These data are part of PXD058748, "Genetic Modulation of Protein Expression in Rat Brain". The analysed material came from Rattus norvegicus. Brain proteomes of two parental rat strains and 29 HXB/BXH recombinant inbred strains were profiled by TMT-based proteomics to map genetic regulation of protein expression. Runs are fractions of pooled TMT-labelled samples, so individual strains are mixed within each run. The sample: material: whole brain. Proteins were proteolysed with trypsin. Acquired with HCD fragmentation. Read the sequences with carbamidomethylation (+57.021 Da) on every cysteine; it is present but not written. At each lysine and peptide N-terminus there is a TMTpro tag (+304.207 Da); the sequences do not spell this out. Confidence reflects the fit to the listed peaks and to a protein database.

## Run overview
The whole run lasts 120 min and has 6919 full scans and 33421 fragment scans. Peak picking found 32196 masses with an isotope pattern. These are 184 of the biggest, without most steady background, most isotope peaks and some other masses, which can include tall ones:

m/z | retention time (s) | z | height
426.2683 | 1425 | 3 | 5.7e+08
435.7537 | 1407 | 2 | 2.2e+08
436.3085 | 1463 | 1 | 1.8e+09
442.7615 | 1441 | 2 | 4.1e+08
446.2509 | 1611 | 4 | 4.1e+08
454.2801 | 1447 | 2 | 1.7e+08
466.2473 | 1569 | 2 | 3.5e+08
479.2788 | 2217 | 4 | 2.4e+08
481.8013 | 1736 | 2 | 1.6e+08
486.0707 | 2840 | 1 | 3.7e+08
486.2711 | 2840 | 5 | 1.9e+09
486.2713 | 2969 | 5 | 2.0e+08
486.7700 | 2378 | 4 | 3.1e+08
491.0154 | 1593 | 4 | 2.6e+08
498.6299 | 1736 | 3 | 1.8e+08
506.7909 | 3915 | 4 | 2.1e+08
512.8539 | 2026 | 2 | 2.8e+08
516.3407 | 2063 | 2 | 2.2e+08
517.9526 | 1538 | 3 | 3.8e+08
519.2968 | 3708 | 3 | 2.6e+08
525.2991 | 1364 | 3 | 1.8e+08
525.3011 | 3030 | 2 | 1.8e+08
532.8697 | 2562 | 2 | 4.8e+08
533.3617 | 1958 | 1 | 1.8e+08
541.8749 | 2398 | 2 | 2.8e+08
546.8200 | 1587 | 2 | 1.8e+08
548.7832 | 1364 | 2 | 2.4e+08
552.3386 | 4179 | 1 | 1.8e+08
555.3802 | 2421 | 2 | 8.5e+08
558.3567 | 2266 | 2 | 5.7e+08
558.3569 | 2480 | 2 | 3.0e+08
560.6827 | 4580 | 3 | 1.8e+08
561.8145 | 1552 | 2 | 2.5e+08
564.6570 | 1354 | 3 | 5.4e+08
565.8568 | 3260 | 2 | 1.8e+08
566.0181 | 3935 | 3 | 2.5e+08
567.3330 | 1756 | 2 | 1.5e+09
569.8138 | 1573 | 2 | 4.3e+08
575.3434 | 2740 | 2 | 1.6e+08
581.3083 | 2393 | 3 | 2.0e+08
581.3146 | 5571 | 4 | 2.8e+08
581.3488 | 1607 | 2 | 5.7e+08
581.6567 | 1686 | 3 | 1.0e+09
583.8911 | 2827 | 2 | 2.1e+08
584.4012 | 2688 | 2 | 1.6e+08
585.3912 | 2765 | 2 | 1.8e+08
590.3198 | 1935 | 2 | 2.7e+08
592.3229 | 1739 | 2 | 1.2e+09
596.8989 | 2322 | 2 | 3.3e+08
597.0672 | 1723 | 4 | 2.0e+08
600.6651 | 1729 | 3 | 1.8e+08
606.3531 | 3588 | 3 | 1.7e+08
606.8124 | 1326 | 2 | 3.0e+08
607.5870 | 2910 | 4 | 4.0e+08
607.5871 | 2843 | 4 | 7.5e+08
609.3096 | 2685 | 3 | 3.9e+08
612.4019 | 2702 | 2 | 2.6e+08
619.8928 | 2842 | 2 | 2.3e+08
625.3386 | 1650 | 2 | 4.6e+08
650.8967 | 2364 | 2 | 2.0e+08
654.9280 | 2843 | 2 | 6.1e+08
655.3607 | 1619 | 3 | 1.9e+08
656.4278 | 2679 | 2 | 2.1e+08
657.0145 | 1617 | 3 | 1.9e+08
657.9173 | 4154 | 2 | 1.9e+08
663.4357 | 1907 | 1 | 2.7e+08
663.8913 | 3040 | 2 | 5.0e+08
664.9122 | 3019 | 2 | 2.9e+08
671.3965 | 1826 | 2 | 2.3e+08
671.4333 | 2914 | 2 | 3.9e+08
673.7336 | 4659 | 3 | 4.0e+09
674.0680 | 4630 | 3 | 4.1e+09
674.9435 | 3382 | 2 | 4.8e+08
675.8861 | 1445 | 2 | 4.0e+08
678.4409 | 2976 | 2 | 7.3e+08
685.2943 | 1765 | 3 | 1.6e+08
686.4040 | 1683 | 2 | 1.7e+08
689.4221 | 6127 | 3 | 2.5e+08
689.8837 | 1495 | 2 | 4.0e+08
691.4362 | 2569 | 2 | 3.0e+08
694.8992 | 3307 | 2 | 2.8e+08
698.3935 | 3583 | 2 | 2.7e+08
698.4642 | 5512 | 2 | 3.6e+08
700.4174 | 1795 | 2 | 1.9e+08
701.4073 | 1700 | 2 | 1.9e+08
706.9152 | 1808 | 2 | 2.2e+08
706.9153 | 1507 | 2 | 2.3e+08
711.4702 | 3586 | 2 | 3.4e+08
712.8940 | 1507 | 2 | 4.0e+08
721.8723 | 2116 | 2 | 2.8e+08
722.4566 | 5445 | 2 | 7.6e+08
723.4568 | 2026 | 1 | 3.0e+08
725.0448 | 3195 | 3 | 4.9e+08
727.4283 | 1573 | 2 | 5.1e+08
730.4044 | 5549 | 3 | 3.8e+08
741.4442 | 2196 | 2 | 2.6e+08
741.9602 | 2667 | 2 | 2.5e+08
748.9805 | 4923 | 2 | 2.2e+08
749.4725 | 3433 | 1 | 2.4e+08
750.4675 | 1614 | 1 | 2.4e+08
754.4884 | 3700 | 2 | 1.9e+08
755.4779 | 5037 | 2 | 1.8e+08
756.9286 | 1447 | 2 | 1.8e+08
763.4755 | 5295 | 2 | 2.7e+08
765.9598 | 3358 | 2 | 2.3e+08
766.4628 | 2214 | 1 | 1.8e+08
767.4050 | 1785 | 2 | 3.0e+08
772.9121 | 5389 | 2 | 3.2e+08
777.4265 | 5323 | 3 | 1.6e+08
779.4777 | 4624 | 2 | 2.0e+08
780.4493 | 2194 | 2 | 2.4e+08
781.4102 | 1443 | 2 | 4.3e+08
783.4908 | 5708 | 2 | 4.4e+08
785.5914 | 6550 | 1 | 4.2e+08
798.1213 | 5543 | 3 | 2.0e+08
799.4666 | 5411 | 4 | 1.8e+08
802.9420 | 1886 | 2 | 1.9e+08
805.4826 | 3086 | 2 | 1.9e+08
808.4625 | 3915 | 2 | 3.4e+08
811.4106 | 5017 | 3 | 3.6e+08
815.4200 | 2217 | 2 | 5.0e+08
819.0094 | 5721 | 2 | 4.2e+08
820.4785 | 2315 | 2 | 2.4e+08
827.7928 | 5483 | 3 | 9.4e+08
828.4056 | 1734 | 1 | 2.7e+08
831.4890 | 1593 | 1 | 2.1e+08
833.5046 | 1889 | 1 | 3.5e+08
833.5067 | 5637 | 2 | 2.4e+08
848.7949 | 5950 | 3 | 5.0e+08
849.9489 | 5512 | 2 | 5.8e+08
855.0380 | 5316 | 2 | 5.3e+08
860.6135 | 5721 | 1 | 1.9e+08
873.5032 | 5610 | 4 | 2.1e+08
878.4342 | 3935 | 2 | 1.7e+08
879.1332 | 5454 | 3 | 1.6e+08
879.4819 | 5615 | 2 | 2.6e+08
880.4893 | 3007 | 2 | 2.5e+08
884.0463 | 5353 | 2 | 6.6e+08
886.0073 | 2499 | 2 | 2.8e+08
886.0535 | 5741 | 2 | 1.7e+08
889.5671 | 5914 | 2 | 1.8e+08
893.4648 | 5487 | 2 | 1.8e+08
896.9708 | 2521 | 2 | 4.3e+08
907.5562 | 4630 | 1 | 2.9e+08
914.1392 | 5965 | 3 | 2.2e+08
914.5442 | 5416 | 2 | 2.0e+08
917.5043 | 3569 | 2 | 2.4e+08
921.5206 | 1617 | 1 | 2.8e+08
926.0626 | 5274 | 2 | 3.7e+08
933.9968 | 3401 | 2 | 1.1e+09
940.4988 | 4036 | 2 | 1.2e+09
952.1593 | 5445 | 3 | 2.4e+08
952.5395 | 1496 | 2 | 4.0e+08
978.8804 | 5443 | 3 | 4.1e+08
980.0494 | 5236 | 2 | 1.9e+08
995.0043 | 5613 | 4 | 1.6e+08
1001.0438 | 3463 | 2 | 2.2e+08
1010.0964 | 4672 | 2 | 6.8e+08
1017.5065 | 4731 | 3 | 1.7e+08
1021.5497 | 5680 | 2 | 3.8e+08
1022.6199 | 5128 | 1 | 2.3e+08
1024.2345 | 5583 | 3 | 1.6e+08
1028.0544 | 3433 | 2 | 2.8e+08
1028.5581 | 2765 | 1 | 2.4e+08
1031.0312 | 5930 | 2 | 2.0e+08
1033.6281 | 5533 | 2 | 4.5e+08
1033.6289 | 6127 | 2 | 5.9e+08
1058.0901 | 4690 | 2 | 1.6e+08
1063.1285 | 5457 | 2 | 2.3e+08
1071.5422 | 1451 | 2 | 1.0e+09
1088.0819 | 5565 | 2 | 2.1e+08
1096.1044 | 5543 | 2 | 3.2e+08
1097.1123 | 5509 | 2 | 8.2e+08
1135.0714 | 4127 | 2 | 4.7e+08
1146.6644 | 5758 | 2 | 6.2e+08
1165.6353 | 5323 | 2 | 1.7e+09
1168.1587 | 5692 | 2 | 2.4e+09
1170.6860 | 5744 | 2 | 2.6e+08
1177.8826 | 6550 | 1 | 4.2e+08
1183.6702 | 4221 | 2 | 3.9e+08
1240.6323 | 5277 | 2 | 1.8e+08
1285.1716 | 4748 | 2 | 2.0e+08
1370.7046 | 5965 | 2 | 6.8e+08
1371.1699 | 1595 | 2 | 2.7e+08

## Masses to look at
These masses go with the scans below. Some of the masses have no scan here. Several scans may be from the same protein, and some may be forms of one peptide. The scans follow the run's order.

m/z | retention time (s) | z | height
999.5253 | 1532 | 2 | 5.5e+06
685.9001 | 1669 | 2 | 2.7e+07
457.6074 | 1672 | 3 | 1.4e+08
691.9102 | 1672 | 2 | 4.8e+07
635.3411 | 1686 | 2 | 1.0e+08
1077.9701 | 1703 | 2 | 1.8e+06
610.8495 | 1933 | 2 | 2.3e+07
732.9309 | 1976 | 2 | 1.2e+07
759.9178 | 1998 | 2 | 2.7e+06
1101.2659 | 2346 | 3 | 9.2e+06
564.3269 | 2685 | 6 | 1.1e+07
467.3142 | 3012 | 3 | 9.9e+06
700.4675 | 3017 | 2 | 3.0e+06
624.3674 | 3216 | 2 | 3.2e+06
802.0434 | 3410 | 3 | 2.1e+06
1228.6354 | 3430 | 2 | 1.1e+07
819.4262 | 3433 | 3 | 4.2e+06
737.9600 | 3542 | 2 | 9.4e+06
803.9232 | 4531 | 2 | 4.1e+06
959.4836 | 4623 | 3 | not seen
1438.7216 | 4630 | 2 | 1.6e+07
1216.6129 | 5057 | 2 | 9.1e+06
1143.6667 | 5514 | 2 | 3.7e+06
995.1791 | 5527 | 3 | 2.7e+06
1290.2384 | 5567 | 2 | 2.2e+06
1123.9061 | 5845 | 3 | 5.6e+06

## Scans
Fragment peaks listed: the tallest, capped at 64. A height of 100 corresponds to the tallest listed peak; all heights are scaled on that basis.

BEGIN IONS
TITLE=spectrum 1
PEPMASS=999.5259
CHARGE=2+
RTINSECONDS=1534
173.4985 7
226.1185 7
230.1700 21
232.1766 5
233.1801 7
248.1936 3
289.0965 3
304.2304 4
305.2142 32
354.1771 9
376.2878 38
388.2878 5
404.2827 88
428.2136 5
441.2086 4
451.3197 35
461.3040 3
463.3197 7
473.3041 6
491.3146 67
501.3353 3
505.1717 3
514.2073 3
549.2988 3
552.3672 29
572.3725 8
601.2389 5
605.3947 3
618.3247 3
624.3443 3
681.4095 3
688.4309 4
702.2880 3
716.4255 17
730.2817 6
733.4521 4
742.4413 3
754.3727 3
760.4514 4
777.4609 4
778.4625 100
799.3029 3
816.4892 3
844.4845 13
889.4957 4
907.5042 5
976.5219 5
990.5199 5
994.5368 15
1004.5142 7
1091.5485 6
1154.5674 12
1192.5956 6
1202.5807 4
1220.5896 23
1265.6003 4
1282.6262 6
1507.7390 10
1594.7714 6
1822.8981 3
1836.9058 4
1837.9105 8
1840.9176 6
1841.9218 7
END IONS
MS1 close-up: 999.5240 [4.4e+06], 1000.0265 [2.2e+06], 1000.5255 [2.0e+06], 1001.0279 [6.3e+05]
Shortlist:
1) VSPQQCSEPETK	99%
Source protein: Rab-like protein 6 (Rabl6, A6JT87)
What each peak is:
  226.1185 PQ internal
  289.0965 QC internal
  305.2142 tag ion
  354.1771 PQQ internal
  376.2878 a1+
  404.2827 b1+
  441.2086 SPQQ internal
  451.3197 y1+
  463.3197 a2+
  473.3041 b2-H2O+
  491.3146 b2+
  505.1717 QCSE internal
  514.2073 PQQC internal
  552.3672 y2+
  601.2389 PQQCS internal
  681.4095 y3+
  688.4309 a4+
  716.4255 b4+
  730.2817 PQQCSE internal
  754.3727 y10++
  760.4514 y4-H2O+
  778.4625 y4+
  816.4892 a5+
  844.4845 b5+
  889.4957 y5-H2O+
  907.5042 y5+
  976.5219 y6-H2O+
  990.5199 prec-H2O++
  994.5368 y6+
  1004.5142 b6+
  1091.5485 b7+
  1154.5674 y7+
  1192.5956 a8+
  1202.5807 b8-H2O+
  1220.5896 b8+
  1265.6003 y8-NH3+
  1282.6262 y8+
  1507.7390 y10+
  1594.7714 y11+

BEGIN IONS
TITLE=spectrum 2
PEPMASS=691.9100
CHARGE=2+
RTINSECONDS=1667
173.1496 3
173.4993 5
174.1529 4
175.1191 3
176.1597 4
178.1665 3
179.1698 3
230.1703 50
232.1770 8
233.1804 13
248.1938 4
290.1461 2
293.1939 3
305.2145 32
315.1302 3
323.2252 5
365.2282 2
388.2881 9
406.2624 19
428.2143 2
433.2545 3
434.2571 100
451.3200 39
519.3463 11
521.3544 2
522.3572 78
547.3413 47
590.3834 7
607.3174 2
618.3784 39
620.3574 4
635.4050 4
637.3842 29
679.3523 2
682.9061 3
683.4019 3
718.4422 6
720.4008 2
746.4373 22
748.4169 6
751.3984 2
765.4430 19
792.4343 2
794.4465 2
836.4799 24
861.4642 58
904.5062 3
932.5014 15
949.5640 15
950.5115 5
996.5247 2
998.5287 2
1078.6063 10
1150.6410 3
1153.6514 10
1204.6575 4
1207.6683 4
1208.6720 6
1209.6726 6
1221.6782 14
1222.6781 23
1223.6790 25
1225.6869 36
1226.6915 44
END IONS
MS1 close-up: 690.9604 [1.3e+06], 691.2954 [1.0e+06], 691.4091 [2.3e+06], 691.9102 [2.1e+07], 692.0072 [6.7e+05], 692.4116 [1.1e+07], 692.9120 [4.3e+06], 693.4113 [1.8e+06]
Shortlist:
1) ELAQDAK	99%
Source protein: Inositol 1,4,5-trisphosphate-gated calcium channel ITPR1 (Itpr1, P29994)
What each peak is:
  305.2145 tag ion
  315.1302 AQD internal
  406.2624 a1+
  428.2143 LAQD internal
  434.2571 b1+
  451.3200 y1+
  519.3463 a2+
  522.3572 y2+
  547.3413 b2+
  590.3834 a3+
  618.3784 b3+
  620.3574 y3-NH3+
  637.3842 y3+
  682.9061 prec-H2O++
  683.4019 prec-NH3++
  718.4422 a4+
  746.4373 b4+
  748.4169 y4-NH3+
  765.4430 y4+
  836.4799 y5+
  861.4642 b5+
  904.5062 a6+
  932.5014 b6+
  949.5640 y6+

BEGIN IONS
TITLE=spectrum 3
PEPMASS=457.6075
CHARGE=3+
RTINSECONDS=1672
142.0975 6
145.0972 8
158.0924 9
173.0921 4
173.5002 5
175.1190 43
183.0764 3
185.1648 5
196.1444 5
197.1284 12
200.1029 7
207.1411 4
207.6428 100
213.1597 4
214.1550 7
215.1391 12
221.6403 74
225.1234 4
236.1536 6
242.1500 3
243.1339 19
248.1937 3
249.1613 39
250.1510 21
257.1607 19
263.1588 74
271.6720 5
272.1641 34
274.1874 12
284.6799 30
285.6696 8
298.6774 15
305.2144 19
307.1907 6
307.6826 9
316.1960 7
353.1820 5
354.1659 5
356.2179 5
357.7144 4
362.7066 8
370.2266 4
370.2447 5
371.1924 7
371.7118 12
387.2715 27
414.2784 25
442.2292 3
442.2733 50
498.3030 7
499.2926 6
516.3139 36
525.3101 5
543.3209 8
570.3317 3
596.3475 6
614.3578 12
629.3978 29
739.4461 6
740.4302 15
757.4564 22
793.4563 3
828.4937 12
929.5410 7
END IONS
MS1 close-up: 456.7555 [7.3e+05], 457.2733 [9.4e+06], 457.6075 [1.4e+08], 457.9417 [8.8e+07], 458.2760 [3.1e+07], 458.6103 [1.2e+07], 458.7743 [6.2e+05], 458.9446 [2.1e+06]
Shortlist:
1) HTAQIEIVR	99%
Source protein: Inositol 1,4,5-trisphosphate-gated calcium channel ITPR1 (Itpr1, P29994) (or a close relative)
What each peak is:
  145.0972 TA-CO internal
  158.0924 y1-NH3+
  173.0921 TA internal
  175.1190 y1+
  185.1648 IV-CO internal
  200.1029 AQ internal
  213.1597 IV internal
  214.1550 QI-CO internal
  215.1391 IE-CO internal
  221.6403 b1++
  225.1234 IE-H2O internal
  242.1500 QI internal
  243.1339 IE internal
  257.1607 y2-NH3+
  263.1588 b2-H2O++
  272.1641 b2++
  274.1874 y2+
  298.6774 b3-H2O++
  305.2144 tag ion
  307.6826 b3++
  353.1820 QIE-H2O internal
  356.2179 IEI internal
  362.7066 b4-H2O++
  370.2266 y6-H2O++
  370.2447 y3-NH3+
  371.1924 QIE internal
  371.7118 b4++
  387.2715 y3+
  414.2784 a1+
  442.2292 AQIE internal
  442.2733 b1+
  498.3030 y4-H2O+
  499.2926 y4-NH3+
  516.3139 y4+
  525.3101 b2-H2O+
  543.3209 b2+
  596.3475 b3-H2O+
  614.3578 b3+
  629.3978 y5+
  739.4461 y6-H2O+
  740.4302 y6-NH3+
  757.4564 y6+
  828.4937 y7+
  929.5410 y8+

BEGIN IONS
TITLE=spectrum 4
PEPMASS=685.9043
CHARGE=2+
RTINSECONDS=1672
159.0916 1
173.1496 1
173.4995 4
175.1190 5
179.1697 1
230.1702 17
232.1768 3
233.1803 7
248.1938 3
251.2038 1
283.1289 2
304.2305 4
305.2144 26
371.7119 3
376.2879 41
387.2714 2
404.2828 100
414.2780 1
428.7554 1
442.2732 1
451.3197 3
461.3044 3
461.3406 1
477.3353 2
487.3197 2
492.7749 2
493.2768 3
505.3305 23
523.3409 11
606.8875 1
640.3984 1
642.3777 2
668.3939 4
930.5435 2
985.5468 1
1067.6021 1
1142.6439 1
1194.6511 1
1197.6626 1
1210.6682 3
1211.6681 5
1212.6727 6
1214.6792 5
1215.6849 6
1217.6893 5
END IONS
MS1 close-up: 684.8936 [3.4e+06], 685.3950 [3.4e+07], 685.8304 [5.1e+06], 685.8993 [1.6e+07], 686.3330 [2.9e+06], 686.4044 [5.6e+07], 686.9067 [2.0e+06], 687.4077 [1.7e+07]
The same neutral mass as scan 3, in a different charge state and at about the same time. Recurring here: that scan's b1+, b4++, y1+ and y3+.
Shortlist:
1) HTAQIEIVR	90%
Source protein: Inositol 1,4,5-trisphosphate-gated calcium channel ITPR1 (Itpr1, P29994) (or a close relative)
What each peak is:
  175.1190 y1+
  305.2144 tag ion
  371.7119 b4++
  387.2714 y3+
  414.2780 a1+
  442.2732 b1+
  492.7749 b6++

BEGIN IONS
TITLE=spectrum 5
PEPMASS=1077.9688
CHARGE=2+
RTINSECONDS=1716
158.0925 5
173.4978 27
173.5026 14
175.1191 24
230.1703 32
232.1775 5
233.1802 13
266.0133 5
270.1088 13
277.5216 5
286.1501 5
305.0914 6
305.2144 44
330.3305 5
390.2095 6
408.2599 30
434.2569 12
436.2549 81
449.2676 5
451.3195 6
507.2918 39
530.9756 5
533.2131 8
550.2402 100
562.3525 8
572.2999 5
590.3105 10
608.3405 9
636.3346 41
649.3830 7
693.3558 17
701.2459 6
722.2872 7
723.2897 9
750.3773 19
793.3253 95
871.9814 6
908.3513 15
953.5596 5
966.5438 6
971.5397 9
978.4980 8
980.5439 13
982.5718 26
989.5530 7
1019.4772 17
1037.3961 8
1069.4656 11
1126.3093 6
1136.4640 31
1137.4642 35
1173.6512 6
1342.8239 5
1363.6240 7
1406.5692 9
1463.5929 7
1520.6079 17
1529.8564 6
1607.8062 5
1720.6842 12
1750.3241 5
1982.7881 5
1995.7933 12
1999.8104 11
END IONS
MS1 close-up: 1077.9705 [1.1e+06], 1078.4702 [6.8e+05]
Shortlist:
1) MAEGGPGDVEDAGDCSGAR	99%
Source protein: Armadillo repeat-containing X-linked protein 3 (Armcx3, Q5XID7)
What each peak is:
  158.0925 y1-NH3+
  175.1191 y1+
  270.1088 PGD internal
  286.1501 y3-NH3+
  305.0914 CSG internal
  305.2144 tag ion
  390.2095 y4+
  408.2599 a1+
  436.2549 b1+
  507.2918 b2+
  533.2131 y5-NH3+
  550.2402 y5+
  608.3405 a3+
  636.3346 b3+
  693.3558 b4+
  722.2872 y7+
  723.2897 y15-NH3++
  750.3773 b5+
  793.3253 y8+
  908.3513 y9+
  1019.4772 b8+
  1037.3961 y10+
  1069.4656 prec-NH3++
  1136.4640 y11+
  1137.4642 y11+ M+1

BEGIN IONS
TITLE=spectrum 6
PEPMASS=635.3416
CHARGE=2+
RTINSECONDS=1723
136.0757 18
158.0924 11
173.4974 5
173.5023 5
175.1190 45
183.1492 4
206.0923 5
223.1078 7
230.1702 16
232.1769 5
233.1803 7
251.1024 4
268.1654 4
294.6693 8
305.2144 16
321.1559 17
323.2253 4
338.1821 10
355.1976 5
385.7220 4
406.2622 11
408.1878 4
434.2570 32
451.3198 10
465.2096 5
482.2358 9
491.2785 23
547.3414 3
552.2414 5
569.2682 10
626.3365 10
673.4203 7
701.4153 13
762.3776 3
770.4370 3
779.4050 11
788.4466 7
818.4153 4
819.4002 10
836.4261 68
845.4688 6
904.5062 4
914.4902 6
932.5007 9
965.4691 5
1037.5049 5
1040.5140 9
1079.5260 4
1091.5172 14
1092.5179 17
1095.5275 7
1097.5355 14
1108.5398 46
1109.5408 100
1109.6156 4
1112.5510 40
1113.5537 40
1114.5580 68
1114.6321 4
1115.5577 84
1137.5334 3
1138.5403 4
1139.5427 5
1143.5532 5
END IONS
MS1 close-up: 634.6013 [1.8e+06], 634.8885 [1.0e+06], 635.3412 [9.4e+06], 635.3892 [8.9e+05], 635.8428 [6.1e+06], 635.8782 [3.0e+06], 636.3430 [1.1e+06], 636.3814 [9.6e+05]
Shortlist:
1) EGPLSGSYR	99%
Source protein: Carbonic anhydrase 2 (Ca2, P27139)
What each peak is:
  136.0757 immonium Y
  158.0924 y1-NH3+
  175.1190 y1+
  268.1654 GPL internal
  305.2144 tag ion
  321.1559 y2-NH3+
  338.1821 y2+
  355.1976 GPLS internal
  406.2622 a1+
  408.1878 y3-NH3+
  434.2570 b1+
  465.2096 y4-NH3+
  482.2358 y4+
  491.2785 b2+
  552.2414 y5-NH3+
  569.2682 y5+
  626.3365 prec-H2O++
  673.4203 a4+
  701.4153 b4+
  762.3776 y7-NH3+
  770.4370 b5-H2O+
  779.4050 y7+
  788.4466 b5+
  818.4153 y8-H2O+
  819.4002 y8-NH3+
  836.4261 y8+
  845.4688 b6+
  904.5062 a7+
  914.4902 b7-H2O+
  932.5007 b7+

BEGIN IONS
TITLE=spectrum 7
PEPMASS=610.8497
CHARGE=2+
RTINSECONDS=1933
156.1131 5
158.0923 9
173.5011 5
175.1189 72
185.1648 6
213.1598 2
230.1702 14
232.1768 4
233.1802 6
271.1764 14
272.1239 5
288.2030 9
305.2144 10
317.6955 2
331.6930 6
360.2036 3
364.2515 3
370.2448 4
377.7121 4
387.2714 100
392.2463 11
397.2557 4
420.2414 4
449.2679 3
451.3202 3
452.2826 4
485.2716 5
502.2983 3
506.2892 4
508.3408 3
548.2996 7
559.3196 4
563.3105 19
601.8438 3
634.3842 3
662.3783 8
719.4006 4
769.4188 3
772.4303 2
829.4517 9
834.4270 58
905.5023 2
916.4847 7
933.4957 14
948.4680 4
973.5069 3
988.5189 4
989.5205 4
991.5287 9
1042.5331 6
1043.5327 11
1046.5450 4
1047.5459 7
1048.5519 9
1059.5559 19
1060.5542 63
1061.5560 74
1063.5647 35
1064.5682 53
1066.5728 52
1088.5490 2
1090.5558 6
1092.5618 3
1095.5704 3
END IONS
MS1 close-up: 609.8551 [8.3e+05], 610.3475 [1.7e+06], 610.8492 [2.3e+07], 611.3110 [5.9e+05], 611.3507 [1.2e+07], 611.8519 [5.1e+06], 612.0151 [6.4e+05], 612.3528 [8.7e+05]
Shortlist:
1) SGGGVGDVLR	99%
Source protein: Inositol 1,4,5-trisphosphate-gated calcium channel ITPR1 (Itpr1, P29994)
What each peak is:
  158.0923 y1-NH3+
  175.1189 y1+
  185.1648 VL-CO internal
  213.1598 VL internal
  271.1764 y2-NH3+
  272.1239 VGD internal
  288.2030 y2+
  305.2144 tag ion
  364.2515 a1+
  370.2448 y3-NH3+
  377.7121 y8-H2O++
  387.2714 y3+
  392.2463 b1+
  449.2679 b2+
  485.2716 y4-NH3+
  502.2983 y4+
  506.2892 b3+
  559.3196 y5+
  563.3105 b4+
  601.8438 prec-H2O++
  634.3842 a5+
  662.3783 b5+
  719.4006 b6+
  772.4303 y8+
  829.4517 y9+
  834.4270 b7+
  905.5023 a8+
  933.4957 b8+

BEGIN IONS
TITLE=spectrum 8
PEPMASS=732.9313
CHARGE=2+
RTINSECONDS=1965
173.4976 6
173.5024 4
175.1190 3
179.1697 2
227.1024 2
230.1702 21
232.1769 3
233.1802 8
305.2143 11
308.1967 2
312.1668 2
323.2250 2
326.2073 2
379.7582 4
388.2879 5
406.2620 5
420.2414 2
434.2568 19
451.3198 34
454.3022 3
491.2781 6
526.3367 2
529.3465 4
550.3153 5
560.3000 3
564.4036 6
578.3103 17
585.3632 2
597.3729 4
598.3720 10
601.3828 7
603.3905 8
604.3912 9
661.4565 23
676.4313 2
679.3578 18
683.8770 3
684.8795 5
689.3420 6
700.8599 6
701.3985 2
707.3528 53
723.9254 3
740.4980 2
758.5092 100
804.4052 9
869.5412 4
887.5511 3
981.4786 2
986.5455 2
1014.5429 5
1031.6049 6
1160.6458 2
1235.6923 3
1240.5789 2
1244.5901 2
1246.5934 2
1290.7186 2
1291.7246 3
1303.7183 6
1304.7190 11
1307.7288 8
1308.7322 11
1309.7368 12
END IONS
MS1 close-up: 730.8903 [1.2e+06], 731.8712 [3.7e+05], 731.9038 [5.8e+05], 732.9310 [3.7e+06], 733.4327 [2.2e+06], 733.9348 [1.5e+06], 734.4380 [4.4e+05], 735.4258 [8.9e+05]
Shortlist:
1) EGSEPPLK	99%
Source protein: Cell adhesion molecule 3 (Cadm3, Q1WIM3)
What each peak is:
  227.1024 EP internal
  305.2143 tag ion
  308.1967 PPL internal
  379.7582 y4++
  406.2620 a1+
  434.2568 b1+
  451.3198 y1+
  491.2781 b2+
  550.3153 a3+
  560.3000 b3-H2O+
  564.4036 y2+
  578.3103 b3+
  661.4565 y3+
  679.3578 a4+
  689.3420 b4-H2O+
  707.3528 b4+
  723.9254 prec-H2O++
  740.4980 y4-H2O+
  758.5092 y4+
  804.4052 b5+
  869.5412 y5-H2O+
  887.5511 y5+
  986.5455 a7+
  1014.5429 b7+
  1031.6049 y7+

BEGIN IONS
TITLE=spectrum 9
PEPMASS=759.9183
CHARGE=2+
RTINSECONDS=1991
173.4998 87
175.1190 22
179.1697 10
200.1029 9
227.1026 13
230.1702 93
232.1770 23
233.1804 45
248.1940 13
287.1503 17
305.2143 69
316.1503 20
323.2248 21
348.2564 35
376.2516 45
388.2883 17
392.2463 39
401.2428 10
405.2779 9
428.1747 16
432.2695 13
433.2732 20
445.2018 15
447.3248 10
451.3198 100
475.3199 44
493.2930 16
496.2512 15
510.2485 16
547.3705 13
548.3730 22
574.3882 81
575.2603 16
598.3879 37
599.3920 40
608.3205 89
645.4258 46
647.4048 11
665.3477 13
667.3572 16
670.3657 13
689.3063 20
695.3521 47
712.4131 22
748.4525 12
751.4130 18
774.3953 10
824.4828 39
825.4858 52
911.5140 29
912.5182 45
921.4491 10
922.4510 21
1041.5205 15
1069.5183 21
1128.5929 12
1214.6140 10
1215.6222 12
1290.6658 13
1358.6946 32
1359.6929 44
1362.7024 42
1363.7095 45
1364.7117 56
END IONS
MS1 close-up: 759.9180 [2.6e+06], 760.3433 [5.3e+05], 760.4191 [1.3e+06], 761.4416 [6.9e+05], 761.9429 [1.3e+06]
Shortlist:
1) STDSPEFK	99%
Source protein: Coiled-coil and C2 domain-containing protein 1A (Cc2d1a, Q66HA5)
What each peak is:
  305.2143 tag ion
  392.2463 b1+
  451.3198 y1+
  493.2930 b2+
  598.3879 y2+
  608.3205 b3+
  667.3572 a4+
  695.3521 b4+
  774.3953 b5-H2O+
  824.4828 y4+
  911.5140 y5+
  921.4491 b6+

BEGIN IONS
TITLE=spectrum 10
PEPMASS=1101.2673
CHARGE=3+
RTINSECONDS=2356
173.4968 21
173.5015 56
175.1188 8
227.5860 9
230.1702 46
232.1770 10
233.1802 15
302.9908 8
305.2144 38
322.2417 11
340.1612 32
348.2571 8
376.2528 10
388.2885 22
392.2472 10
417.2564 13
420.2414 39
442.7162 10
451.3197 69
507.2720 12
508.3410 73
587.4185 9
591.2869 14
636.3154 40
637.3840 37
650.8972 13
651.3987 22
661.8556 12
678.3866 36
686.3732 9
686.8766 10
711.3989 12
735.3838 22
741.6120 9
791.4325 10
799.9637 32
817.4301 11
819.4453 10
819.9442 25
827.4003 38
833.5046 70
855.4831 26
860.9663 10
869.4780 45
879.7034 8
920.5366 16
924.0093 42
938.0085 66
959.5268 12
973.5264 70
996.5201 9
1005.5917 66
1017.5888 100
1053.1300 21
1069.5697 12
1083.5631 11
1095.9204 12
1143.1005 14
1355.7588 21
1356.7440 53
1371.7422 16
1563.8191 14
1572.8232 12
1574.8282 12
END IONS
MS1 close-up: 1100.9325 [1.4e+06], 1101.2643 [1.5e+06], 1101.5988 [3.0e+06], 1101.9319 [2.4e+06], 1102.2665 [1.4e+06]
Shortlist:
1) DSEVSTKPEGVHAPNQPSPVEGK	99%
Source protein: Reticulon-1 (Rtn1, Q64548)
What each peak is:
  305.2144 tag ion
  340.1612 PNQ internal
  392.2472 a1+
  417.2564 y5++
  420.2414 b1+
  451.3197 y1+
  507.2720 b2+
  508.3410 y2+
  591.2869 PEGVHA internal
  636.3154 b3+
  637.3840 y3+
  678.3866 b7++
  735.3838 b4+
  791.4325 b9++
  819.9442 b10++
  833.5046 y5+
  860.9663 y14++
  869.4780 b11++
  920.5366 y6+
  938.0085 b12++
  973.5264 b13++
  1017.5888 y7+
  1143.1005 b16++
  1355.7588 b7+
  1356.7440 y10+

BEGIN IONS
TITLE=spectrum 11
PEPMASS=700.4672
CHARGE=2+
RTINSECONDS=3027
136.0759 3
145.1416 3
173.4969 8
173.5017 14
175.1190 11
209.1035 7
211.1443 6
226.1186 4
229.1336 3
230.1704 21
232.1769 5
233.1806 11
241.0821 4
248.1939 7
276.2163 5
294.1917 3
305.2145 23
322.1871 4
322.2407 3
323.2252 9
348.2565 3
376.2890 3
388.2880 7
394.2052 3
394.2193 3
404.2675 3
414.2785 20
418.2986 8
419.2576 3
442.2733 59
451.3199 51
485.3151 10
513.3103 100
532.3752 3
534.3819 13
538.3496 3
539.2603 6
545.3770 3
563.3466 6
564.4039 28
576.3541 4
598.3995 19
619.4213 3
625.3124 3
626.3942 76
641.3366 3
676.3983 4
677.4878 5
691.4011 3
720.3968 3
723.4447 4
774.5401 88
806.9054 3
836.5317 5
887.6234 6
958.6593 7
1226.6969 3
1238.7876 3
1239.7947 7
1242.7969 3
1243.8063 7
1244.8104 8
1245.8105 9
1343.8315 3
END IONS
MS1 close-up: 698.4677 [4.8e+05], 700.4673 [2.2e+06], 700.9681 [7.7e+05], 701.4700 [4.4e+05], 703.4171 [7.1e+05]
Shortlist:
1) HAIPIIK	99%
Source protein: RNA helicase (Ddx3y, A0A8I6A7A4)
What each peak is:
  211.1443 IP internal
  305.2145 tag ion
  414.2785 a1+
  442.2733 b1+
  451.3199 y1+
  485.3151 a2+
  513.3103 b2+
  564.4039 y2+
  598.3995 a3+
  626.3942 b3+
  677.4878 y3+
  723.4447 b4+
  774.5401 y4+
  836.5317 b5+
  887.6234 y5+
  958.6593 y6+

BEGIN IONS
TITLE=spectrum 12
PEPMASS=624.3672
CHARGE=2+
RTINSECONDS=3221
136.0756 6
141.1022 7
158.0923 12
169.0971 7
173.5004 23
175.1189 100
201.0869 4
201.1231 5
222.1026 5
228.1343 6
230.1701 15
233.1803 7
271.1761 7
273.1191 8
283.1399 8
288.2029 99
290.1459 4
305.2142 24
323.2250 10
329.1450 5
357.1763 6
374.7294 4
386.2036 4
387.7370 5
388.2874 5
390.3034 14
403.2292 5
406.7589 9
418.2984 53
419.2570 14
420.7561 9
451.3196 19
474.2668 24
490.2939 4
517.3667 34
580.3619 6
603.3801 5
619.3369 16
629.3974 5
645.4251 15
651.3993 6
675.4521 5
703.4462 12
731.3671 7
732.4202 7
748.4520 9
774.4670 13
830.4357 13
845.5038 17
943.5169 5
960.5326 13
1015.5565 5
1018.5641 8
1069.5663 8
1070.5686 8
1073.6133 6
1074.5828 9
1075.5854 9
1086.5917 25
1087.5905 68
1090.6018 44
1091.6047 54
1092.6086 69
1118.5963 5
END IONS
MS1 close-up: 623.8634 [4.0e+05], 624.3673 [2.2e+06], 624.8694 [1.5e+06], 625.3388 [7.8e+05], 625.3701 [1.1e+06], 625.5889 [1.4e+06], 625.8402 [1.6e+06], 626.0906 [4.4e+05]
Shortlist:
1) IVQEALDR	90%
2) LVQEALDR	5%
Leucine and isoleucine cannot be told apart here.
Source protein: Mitochondrial potassium channel ATP-binding subunit (Abcb8, Q5RKI8)
What each peak is (top candidate):
  158.0923 y1-NH3+
  175.1189 y1+
  273.1191 y2-NH3+
  290.1459 y2+
  305.2142 tag ion
  329.1450 QEA internal
  357.1763 VQE internal
  386.2036 y3-NH3+
  390.3034 a1+
  403.2292 y3+
  418.2984 b1+
  474.2668 y4+
  517.3667 b2+
  645.4251 b3+
  731.3671 y6+
  774.4670 b4+
  830.4357 y7+
  845.5038 b5+
  1073.6133 b7+

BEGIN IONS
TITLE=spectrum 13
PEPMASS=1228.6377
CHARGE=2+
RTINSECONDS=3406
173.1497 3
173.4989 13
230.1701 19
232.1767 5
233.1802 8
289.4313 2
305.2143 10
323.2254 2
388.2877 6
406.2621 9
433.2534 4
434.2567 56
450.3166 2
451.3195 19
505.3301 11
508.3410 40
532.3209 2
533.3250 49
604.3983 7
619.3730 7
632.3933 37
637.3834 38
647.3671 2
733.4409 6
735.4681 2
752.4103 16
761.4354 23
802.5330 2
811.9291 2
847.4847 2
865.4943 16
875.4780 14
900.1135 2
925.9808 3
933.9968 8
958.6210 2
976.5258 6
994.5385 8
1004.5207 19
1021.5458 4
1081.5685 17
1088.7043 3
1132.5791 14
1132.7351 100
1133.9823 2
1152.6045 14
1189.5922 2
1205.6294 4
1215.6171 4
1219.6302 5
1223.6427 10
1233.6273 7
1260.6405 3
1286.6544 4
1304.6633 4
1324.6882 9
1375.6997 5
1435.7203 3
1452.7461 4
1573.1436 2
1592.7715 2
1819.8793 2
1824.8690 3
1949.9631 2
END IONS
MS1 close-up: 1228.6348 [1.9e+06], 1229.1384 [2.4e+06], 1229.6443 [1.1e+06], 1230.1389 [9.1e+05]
Shortlist:
1) EVVENEQTAASELDEGK	99%
Source protein: Erythrocyte membrane protein band 4.1-like 2 (Epb41l2, A0A0G2K162)
What each peak is:
  305.2143 tag ion
  406.2621 a1+
  434.2567 b1+
  451.3195 y1+
  505.3301 a2+
  508.3410 y2+
  533.3250 b2+
  604.3983 a3+
  619.3730 y3-H2O+
  632.3933 b3+
  637.3834 y3+
  733.4409 a4+
  752.4103 y4+
  761.4354 b4+
  847.4847 y5-H2O+
  865.4943 y5+
  875.4780 b5+
  976.5258 y6-H2O+
  994.5385 y6+
  1004.5207 b6+
  1081.5685 y7+
  1132.5791 b7+
  1152.6045 y8+
  1205.6294 y9-H2O+
  1215.6171 b8-H2O+
  1219.6302 prec-H2O++
  1223.6427 y9+
  1233.6273 b8+
  1286.6544 b9-H2O+
  1304.6633 b9+
  1324.6882 y10+
  1375.6997 b10+
  1435.7203 y11-NH3+
  1452.7461 y11+
  1819.8793 b14+
  1824.8690 y14+

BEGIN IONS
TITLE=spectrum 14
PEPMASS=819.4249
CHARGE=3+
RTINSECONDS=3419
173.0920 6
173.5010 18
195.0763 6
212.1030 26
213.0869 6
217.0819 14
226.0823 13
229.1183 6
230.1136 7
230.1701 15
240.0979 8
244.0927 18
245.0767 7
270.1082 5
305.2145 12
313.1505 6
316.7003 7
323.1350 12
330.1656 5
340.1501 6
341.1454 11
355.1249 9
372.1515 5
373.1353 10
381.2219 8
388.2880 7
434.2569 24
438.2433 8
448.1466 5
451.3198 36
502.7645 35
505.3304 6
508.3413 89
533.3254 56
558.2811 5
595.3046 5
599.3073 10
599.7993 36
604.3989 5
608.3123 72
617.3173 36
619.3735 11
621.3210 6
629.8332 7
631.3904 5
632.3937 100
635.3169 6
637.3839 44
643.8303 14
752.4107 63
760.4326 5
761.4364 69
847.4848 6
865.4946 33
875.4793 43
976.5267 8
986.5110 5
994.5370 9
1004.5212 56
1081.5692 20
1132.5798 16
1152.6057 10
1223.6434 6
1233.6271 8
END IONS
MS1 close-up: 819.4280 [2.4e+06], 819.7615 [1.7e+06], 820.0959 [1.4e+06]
Same neutral mass as scan 13, at another charge and at about the same time. The peaks in common include that scan's y2+, y3+, y4+, y5+, y6+, y7+, y8+ and y9+.
Shortlist:
1) EVVENEQTAASELDEGK	99%
Source protein: Erythrocyte membrane protein band 4.1-like 2 (Epb41l2, A0A0G2K162)
What each peak is:
  173.0920 TA internal
  212.1030 QT-H2O internal
  217.0819 SE internal
  226.0823 EN-H2O internal
  229.1183 VE internal
  230.1136 QT internal
  244.0927 EN internal
  245.0767 DE internal
  305.2145 tag ion
  330.1656 SEL internal
  355.1249 ENE-H2O internal
  372.1515 NEQ internal
  373.1353 ENE internal
  434.2569 b1+
  451.3198 y1+
  505.3304 a2+
  508.3413 y2+
  533.3254 b2+
  604.3989 a3+
  619.3735 y3-H2O+
  632.3937 b3+
  637.3839 y3+
  752.4107 y4+
  761.4364 b4+
  847.4848 y5-H2O+
  865.4946 y5+
  875.4793 b5+
  976.5267 y6-H2O+
  986.5110 b6-H2O+
  994.5370 y6+
  1004.5212 b6+
  1081.5692 y7+
  1132.5798 b7+
  1152.6057 y8+
  1223.6434 y9+
  1233.6271 b8+

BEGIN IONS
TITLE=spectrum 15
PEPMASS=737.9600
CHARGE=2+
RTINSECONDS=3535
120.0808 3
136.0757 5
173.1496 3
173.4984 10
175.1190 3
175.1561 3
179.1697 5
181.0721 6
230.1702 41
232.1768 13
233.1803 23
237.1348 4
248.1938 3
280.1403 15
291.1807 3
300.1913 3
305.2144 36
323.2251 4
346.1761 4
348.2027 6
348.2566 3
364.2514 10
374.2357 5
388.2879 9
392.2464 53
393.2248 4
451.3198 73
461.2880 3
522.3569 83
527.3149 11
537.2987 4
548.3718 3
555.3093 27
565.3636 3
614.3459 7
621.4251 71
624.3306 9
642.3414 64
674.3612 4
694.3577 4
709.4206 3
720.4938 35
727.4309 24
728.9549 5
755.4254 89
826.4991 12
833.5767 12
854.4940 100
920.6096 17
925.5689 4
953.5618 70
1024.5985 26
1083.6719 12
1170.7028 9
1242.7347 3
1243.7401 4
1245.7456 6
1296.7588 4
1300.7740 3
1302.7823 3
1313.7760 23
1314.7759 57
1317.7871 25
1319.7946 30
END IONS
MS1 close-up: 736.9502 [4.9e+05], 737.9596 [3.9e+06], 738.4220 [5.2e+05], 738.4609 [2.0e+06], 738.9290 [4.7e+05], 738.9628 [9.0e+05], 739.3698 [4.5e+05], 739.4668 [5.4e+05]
Shortlist:
1) SYSLVVAK	99%
Source protein: Erythrocyte membrane protein band 4.1-like 2 (Epb41l2, A0A0G2K162)
What each peak is:
  136.0757 immonium Y
  300.1913 SLV internal
  305.2144 tag ion
  364.2514 a1+
  392.2464 b1+
  451.3198 y1+
  522.3569 y2+
  527.3149 a2+
  537.2987 b2-H2O+
  555.3093 b2+
  614.3459 a3+
  621.4251 y3+
  624.3306 b3-H2O+
  642.3414 b3+
  720.4938 y4+
  727.4309 a4+
  728.9549 prec-H2O++
  755.4254 b4+
  826.4991 a5+
  833.5767 y5+
  854.4940 b5+
  920.6096 y6+
  925.5689 a6+
  953.5618 b6+
  1024.5985 b7+
  1083.6719 y7+

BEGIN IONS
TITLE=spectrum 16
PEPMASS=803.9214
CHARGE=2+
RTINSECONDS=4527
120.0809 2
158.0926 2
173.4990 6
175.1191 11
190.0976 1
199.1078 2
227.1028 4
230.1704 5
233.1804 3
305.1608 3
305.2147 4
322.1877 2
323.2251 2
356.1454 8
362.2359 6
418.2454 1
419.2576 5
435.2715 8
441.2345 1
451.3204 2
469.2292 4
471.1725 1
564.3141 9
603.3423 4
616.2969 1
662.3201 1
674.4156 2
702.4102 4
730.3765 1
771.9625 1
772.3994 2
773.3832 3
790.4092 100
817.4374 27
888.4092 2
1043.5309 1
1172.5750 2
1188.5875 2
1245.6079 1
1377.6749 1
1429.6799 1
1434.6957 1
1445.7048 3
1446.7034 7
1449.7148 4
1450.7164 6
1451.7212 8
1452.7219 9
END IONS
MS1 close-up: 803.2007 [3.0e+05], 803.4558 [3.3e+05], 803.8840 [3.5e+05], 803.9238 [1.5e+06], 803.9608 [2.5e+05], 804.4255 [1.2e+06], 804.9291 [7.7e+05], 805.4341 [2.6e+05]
Shortlist:
1) GGPSVDPEELFR	99%
Source protein: DnaJ homolog subfamily A member 3, mitochondrial (Dnaja3, A6K4R9)
What each peak is:
  120.0809 immonium F
  158.0926 y1-NH3+
  175.1191 y1+
  199.1078 PE-CO internal
  227.1028 PE internal
  305.1608 y2-NH3+
  305.2147 tag ion
  322.1877 y2+
  356.1454 PEE internal
  362.2359 b1+
  418.2454 y3-NH3+
  419.2576 b2+
  435.2715 y3+
  469.2292 PEEL internal
  471.1725 DPEE internal
  564.3141 y4+
  603.3423 b4+
  616.2969 PEELF internal
  674.4156 a5+
  702.4102 b5+
  772.3994 y6-H2O+
  773.3832 y6-NH3+
  790.4092 y6+
  817.4374 b6+
  888.4092 y7-NH3+
  1043.5309 b8+
  1172.5750 b9+
  1188.5875 y10+
  1245.6079 y11+

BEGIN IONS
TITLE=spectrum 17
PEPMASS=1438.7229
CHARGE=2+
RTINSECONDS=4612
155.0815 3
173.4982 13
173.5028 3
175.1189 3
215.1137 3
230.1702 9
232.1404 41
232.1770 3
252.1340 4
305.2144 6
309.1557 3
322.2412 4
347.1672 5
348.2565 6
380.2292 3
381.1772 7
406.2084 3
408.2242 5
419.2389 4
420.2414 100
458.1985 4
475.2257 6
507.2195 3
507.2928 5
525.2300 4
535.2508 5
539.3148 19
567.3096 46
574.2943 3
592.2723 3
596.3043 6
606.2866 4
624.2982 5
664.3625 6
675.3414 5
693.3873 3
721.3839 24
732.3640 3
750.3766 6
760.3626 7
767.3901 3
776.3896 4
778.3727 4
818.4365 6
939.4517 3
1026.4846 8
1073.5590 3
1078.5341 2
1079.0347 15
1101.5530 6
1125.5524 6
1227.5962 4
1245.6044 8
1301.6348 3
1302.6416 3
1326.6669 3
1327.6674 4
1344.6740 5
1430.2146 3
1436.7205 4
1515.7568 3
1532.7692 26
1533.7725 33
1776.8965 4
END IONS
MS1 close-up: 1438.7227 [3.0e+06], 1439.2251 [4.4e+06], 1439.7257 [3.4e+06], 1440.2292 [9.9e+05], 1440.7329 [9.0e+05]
Shortlist:
1) DFPGPPGEGSVPGPGVVSYTTVQDGR	99%
Source protein: Erythrocyte membrane protein band 4.1-like 2 (Epb41l2, A0A0G2K162)
What each peak is:
  155.0815 PG internal
  175.1189 y1+
  215.1137 y2-NH3+
  232.1404 y2+
  252.1340 PGP internal
  305.2144 tag ion
  309.1557 GPPG internal
  347.1672 y3+
  381.1772 PPGE internal
  406.2084 PGPPG internal
  408.2242 PGPGV internal
  420.2414 b1+
  458.1985 y4-NH3+
  475.2257 y4+
  507.2928 PGPGVV internal
  525.2300 PPGEGS internal
  535.2508 PGPPGE internal
  539.3148 a2+
  567.3096 b2+
  574.2943 y5+
  664.3625 b3+
  675.3414 y6+
  693.3873 a4+
  721.3839 b4+
  776.3896 y7+
  818.4365 b5+
  939.4517 y8+
  1026.4846 y9+
  1073.5590 a8+
  1078.5341 y22++
  1101.5530 b8+
  1125.5524 y10+
  1227.5962 b10-H2O+
  1245.6044 b10+
  1326.6669 b11-H2O+
  1327.6674 b11-H2O+ M+1
  1344.6740 b11+
  1430.2146 prec-NH3++
  1532.7692 y15+
  1533.7725 y15+ M+1

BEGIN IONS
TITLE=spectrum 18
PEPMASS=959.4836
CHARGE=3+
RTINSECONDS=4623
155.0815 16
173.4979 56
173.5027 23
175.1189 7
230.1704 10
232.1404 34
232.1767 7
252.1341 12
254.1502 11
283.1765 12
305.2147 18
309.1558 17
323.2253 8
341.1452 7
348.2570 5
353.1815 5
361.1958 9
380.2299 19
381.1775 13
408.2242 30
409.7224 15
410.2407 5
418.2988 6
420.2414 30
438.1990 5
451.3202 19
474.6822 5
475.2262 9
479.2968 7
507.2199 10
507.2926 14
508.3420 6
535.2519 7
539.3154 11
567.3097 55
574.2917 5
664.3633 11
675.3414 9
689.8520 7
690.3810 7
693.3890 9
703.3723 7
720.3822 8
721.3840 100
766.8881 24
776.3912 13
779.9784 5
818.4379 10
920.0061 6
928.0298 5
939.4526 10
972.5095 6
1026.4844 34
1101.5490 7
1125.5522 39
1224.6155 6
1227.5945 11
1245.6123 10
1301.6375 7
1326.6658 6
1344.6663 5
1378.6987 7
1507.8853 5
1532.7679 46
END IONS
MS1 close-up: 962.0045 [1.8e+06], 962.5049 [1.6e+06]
Same neutral mass as scan 17, in a different charge state and at about the same time. Recurring here: scan 17's y4+, y5+, y6+, y7+, y8+, y9+, y10+ and y15+.
Shortlist:
1) DFPGPPGEGSVPGPGVVSYTTVQDGR	99%
Source protein: Erythrocyte membrane protein band 4.1-like 2 (Epb41l2, A0A0G2K162)
What each peak is:
  155.0815 PG internal
  175.1189 y1+
  232.1404 y2+
  252.1341 PGP internal
  254.1502 VPG internal
  305.2147 tag ion
  309.1558 GPPG internal
  341.1452 PGEG internal
  381.1775 PPGE internal
  408.2242 PGPGV internal
  420.2414 b1+
  438.1990 PPGEG internal
  475.2262 y4+
  507.2926 PGPGVV internal
  535.2519 PGPPGE internal
  539.3154 a2+
  567.3097 b2+
  574.2917 y5+
  664.3633 b3+
  675.3414 y6+
  689.8520 y13++
  693.3890 a4+
  703.3723 b4-H2O+
  721.3840 b4+
  766.8881 y15++
  776.3912 y7+
  818.4379 b5+
  939.4526 y8+
  972.5095 b7+
  1026.4844 y9+
  1101.5490 b8+
  1125.5522 y10+
  1224.6155 y11+
  1227.5945 b10-H2O+
  1245.6123 b10+
  1326.6658 b11-H2O+
  1344.6663 b11+
  1378.6987 y13+
  1532.7679 y15+

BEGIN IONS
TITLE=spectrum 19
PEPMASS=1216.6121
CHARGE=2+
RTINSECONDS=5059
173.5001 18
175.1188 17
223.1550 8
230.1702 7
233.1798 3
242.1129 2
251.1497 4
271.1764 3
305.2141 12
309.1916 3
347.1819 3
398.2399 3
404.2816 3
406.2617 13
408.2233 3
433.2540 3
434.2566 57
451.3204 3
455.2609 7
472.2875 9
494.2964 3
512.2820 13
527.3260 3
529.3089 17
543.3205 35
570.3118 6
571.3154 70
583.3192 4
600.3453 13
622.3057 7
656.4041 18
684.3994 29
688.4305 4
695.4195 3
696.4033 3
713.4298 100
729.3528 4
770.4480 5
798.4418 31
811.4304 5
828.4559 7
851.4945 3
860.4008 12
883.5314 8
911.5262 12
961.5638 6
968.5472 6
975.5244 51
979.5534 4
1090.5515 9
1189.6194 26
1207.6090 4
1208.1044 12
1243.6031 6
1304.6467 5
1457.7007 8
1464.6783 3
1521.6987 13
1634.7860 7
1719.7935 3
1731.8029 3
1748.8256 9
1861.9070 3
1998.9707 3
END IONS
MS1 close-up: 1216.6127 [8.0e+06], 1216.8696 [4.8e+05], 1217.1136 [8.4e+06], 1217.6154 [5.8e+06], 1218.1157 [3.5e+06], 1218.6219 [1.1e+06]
Shortlist:
1) EHINLGCDVDFDIAGPSIR	99%
Source protein: Non-selective voltage-gated ion channel VDAC1 (Vdac1, Q9Z2L0)
What each peak is:
  175.1188 y1+
  223.1550 HI-CO internal
  242.1129 GPS internal
  251.1497 HI internal
  271.1764 y2-NH3+
  305.2141 tag ion
  398.2399 INLG internal
  406.2617 a1+
  434.2566 b1+
  455.2609 y4-NH3+
  472.2875 y4+
  512.2820 y5-NH3+
  529.3089 y5+
  543.3205 a2+
  571.3154 b2+
  583.3192 y6-NH3+
  600.3453 y6+
  656.4041 a3+
  684.3994 b3+
  695.4195 y7-H2O+
  696.4033 y7-NH3+
  713.4298 y7+
  729.3528 b10++
  770.4480 a4+
  798.4418 b4+
  811.4304 y8-NH3+
  828.4559 y8+
  860.4008 b12++
  883.5314 a5+
  911.5262 b5+
  968.5472 b6+
  975.5244 y9+
  1090.5515 y10+
  1189.6194 y11+
  1207.6090 prec-H2O++
  1208.1044 prec-NH3++
  1243.6031 b8+
  1304.6467 y12+
  1457.7007 b10+
  1464.6783 y13+
  1521.6987 y14+
  1634.7860 y15+
  1719.7935 b12+
  1731.8029 y16-NH3+
  1748.8256 y16+
  1861.9070 y17+
  1998.9707 y18+

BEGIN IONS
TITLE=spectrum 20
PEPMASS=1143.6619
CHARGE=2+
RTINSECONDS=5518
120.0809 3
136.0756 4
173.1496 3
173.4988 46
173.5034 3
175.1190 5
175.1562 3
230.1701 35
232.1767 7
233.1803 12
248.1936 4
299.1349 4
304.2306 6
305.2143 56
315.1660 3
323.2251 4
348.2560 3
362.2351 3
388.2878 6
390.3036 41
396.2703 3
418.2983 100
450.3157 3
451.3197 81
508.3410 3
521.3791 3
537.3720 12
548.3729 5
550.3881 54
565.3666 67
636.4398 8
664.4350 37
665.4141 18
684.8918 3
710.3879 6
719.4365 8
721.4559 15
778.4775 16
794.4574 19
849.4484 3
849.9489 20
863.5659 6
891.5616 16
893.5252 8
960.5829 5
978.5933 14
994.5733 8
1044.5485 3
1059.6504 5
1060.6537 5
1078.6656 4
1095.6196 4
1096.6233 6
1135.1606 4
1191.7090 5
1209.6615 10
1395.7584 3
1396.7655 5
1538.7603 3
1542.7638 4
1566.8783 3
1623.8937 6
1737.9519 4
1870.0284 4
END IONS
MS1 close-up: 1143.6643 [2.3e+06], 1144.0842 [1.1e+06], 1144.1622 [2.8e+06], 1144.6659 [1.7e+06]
Shortlist:
1) IFVGGLSVNTTVEDVK	99%
Source protein: RNA-binding protein Musashi homolog 1 (Msi1, Q8K3P4)
What each peak is:
  120.0809 immonium F
  305.2143 tag ion
  315.1660 VNT internal
  390.3036 a1+
  418.2983 b1+
  451.3197 y1+
  537.3720 a2+
  550.3881 y2+
  565.3666 b2+
  636.4398 a3+
  664.4350 b3+
  665.4141 y3+
  721.4559 b4+
  778.4775 b5+
  794.4574 y4+
  863.5659 a6+
  891.5616 b6+
  893.5252 y5+
  960.5829 b7-H2O+
  978.5933 b7+
  994.5733 y6+
  1059.6504 b8-H2O+
  1060.6537 b8-H2O+ M+1
  1095.6196 y7+
  1096.6233 y7+ M+1
  1191.7090 b9+
  1209.6615 y8+
  1395.7584 y10+
  1396.7655 y10+ M+1

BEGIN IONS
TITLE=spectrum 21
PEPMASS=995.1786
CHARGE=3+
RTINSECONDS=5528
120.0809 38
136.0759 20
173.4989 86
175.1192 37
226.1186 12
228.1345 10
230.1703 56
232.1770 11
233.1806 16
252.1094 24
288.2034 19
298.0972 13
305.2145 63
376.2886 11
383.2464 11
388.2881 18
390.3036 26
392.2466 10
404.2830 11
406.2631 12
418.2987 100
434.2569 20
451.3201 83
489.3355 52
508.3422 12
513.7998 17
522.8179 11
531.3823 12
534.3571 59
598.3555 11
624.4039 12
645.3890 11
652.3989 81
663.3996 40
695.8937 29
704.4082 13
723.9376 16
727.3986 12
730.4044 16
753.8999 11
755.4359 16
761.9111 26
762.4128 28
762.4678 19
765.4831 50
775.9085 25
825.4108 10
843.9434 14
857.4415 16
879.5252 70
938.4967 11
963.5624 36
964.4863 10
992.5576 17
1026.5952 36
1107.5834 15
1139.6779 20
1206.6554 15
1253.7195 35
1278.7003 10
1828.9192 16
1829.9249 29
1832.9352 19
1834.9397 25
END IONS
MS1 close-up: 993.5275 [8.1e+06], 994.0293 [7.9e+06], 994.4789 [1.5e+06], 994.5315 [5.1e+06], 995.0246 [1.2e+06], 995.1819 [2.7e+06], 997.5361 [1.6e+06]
Shortlist:
1) IAYINFLNHCYVDTEVEM(+15.99)K	99%
Source protein: Inositol 1,4,5-trisphosphate-gated calcium channel ITPR1 (Itpr1, P29994)
What each peak is:
  120.0809 immonium F
  136.0759 immonium Y
  228.1345 IN internal
  252.1094 NH internal
  298.0972 HC internal
  305.2145 tag ion
  390.3036 a1+
  418.2987 b1+
  451.3201 y1+
  489.3355 b2+
  534.3571 y2-CH4SO+
  598.3555 y2+
  624.4039 a3+
  652.3989 b3+
  663.3996 y3-CH4SO+
  695.8937 b9++
  727.3986 y3+
  762.4678 y4-CH4SO+
  765.4831 b4+
  775.9085 b10++
  857.4415 b11++
  879.5252 b5+
  964.4863 b13++
  992.5576 y6-CH4SO+
  1026.5952 b6+
  1107.5834 y7-CH4SO+
  1139.6779 b7+
  1206.6554 y8-CH4SO+
  1253.7195 b8+

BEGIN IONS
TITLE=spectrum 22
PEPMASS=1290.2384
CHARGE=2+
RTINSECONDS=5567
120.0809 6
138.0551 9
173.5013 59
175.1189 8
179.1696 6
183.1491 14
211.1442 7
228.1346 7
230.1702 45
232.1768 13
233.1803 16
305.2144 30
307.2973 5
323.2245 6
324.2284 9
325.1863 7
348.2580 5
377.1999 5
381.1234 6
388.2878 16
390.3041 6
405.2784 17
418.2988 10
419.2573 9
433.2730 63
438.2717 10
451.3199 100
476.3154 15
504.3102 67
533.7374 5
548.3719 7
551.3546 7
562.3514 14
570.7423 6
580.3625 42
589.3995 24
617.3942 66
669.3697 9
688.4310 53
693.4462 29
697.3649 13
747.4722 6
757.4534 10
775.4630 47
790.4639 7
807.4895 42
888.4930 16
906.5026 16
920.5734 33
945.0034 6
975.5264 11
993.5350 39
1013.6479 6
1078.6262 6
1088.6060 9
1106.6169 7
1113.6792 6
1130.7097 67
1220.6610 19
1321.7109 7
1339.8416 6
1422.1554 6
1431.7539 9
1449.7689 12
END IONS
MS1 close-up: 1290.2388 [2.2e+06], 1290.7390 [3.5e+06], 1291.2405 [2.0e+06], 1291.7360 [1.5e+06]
Shortlist:
1) QALASMSLNTQPILNLEK	99%
Source protein: MAP kinase-activating death domain protein (Madd, O08873)
What each peak is:
  183.1491 PI-CO internal
  211.1442 PI internal
  228.1346 LN internal
  305.2144 tag ion
  324.2284 PIL internal
  405.2784 a1+
  433.2730 b1+
  438.2717 PILN internal
  451.3199 y1+
  476.3154 a2+
  504.3102 b2+
  551.3546 PILNL internal
  562.3514 y2-H2O+
  580.3625 y2+
  589.3995 a3+
  617.3942 b3+
  688.4310 b4+
  693.4462 y3+
  747.4722 a5+
  757.4534 b5-H2O+
  775.4630 b5+
  790.4639 y4-NH3+
  807.4895 y4+
  888.4930 b6-H2O+
  906.5026 b6+
  920.5734 y5+
  975.5264 b7-H2O+
  993.5350 b7+
  1078.6262 a8+
  1088.6060 b8-H2O+
  1106.6169 b8+
  1113.6792 y7-NH3+
  1130.7097 y7+
  1220.6610 b9+
  1321.7109 b10+
  1431.7539 b11-H2O+
  1449.7689 b11+

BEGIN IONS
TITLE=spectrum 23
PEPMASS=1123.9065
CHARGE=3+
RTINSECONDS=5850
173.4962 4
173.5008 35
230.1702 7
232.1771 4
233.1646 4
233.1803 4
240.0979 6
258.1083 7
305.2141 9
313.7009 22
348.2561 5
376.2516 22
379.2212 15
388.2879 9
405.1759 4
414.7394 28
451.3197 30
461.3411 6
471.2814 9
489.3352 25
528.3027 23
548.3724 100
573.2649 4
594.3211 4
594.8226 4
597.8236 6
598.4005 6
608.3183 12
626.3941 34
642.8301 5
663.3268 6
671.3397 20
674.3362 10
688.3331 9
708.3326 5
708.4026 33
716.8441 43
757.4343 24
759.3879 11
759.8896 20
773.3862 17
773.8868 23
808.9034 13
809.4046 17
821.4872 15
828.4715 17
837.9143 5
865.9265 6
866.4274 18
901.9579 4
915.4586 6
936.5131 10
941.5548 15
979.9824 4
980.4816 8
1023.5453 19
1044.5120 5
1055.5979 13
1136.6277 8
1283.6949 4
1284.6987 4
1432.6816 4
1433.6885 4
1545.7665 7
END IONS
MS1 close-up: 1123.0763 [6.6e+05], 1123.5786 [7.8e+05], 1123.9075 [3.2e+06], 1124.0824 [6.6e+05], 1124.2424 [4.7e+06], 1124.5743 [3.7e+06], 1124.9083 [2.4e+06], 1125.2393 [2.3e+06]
Shortlist:
1) AIHMALNCCGIAGGVEQFISDICPK	99%
Source protein: CD9 antigen (Cd9, P40241)
What each peak is:
  240.0979 EQ-H2O internal
  258.1083 EQ internal
  305.2141 tag ion
  313.7009 b3++
  348.2561 a1+
  376.2516 b1+
  379.2212 b4++
  405.1759 EQF internal
  414.7394 b5++
  451.3197 y1+
  461.3411 a2+
  471.2814 b6++
  489.3352 b2+
  528.3027 b7++
  548.3724 y2+
  598.4005 a3+
  608.3183 b8++
  626.3941 b3+
  688.3331 b9++
  708.3326 b10-NH3++
  708.4026 y3+
  716.8441 b10++
  757.4343 b4+
  773.3862 b11++
  773.8868 b11++ M+1
  808.9034 b12++
  809.4046 b12++ M+1
  821.4872 y4+
  828.4715 b5+
  865.9265 b14++
  915.4586 b15++
  936.5131 y5+
  941.5548 b6+
  979.9824 b16++
  980.4816 b16++ M+1
  1023.5453 y6+
  1055.5979 b7+
  1136.6277 y7+
  1283.6949 y8+
  1284.6987 y8+ M+1
  1432.6816 b10+
  1433.6885 b10+ M+1
  1545.7665 b11+

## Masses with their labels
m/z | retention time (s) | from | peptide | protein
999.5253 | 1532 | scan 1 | VSPQQCSEPETK | Rabl6
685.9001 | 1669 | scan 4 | HTAQIEIVR | Itpr1 (or a close relative)
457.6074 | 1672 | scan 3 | HTAQIEIVR | Itpr1 (or a close relative)
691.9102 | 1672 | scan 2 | ELAQDAK | Itpr1
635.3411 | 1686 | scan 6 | EGPLSGSYR | Ca2
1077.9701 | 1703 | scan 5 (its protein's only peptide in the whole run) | MAEGGPGDVEDAGDCSGAR | Armcx3 (rests on one peptide)
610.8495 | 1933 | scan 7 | SGGGVGDVLR | Itpr1
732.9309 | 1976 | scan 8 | EGSEPPLK | Cadm3
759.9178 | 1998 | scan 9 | STDSPEFK | Cc2d1a
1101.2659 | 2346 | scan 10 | DSEVSTKPEGVHAPNQPSPVEGK | Rtn1
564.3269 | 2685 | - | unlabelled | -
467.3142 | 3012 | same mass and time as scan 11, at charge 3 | HAIPIIK | Ddx3y
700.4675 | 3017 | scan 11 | HAIPIIK | Ddx3y
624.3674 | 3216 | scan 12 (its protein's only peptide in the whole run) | IVQEALDR | Abcb8 (rests on one peptide)
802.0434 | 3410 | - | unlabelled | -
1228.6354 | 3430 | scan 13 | EVVENEQTAASELDEGK | Epb41l2
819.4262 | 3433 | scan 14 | EVVENEQTAASELDEGK | Epb41l2
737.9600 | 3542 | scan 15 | SYSLVVAK | Epb41l2
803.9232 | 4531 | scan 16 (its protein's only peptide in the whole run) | GGPSVDPEELFR | Dnaja3 (rests on one peptide)
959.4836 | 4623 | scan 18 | DFPGPPGEGSVPGPGVVSYTTVQDGR | Epb41l2
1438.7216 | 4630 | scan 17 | DFPGPPGEGSVPGPGVVSYTTVQDGR | Epb41l2
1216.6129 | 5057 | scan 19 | EHINLGCDVDFDIAGPSIR | Vdac1
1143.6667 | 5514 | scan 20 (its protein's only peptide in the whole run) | IFVGGLSVNTTVEDVK | Msi1 (rests on one peptide)
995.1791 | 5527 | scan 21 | IAYINFLNHCYVDTEVEM(+15.99)K | Itpr1
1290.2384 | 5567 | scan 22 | QALASMSLNTQPILNLEK | Madd
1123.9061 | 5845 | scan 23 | AIHMALNCCGIAGGVEQFISDICPK | Cd9

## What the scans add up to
- Scans 2, 3, 4, 7 and 21: 4 peptides of Inositol 1,4,5-trisphosphate-gated calcium channel ITPR1 (Itpr1, P29994). These scans cover residues 714-720, 1421-1439, 2192-2200 and 2545-2554 of its 2750 residues. 1 of the peptides could also come from a close relative.
- Scans 13, 14, 15, 17 and 18: 3 peptides of Erythrocyte membrane protein band 4.1-like 2 (Epb41l2, A0A0G2K162). These scans cover residues 29-45, 87-94 and 561-586 of its 1048 residues.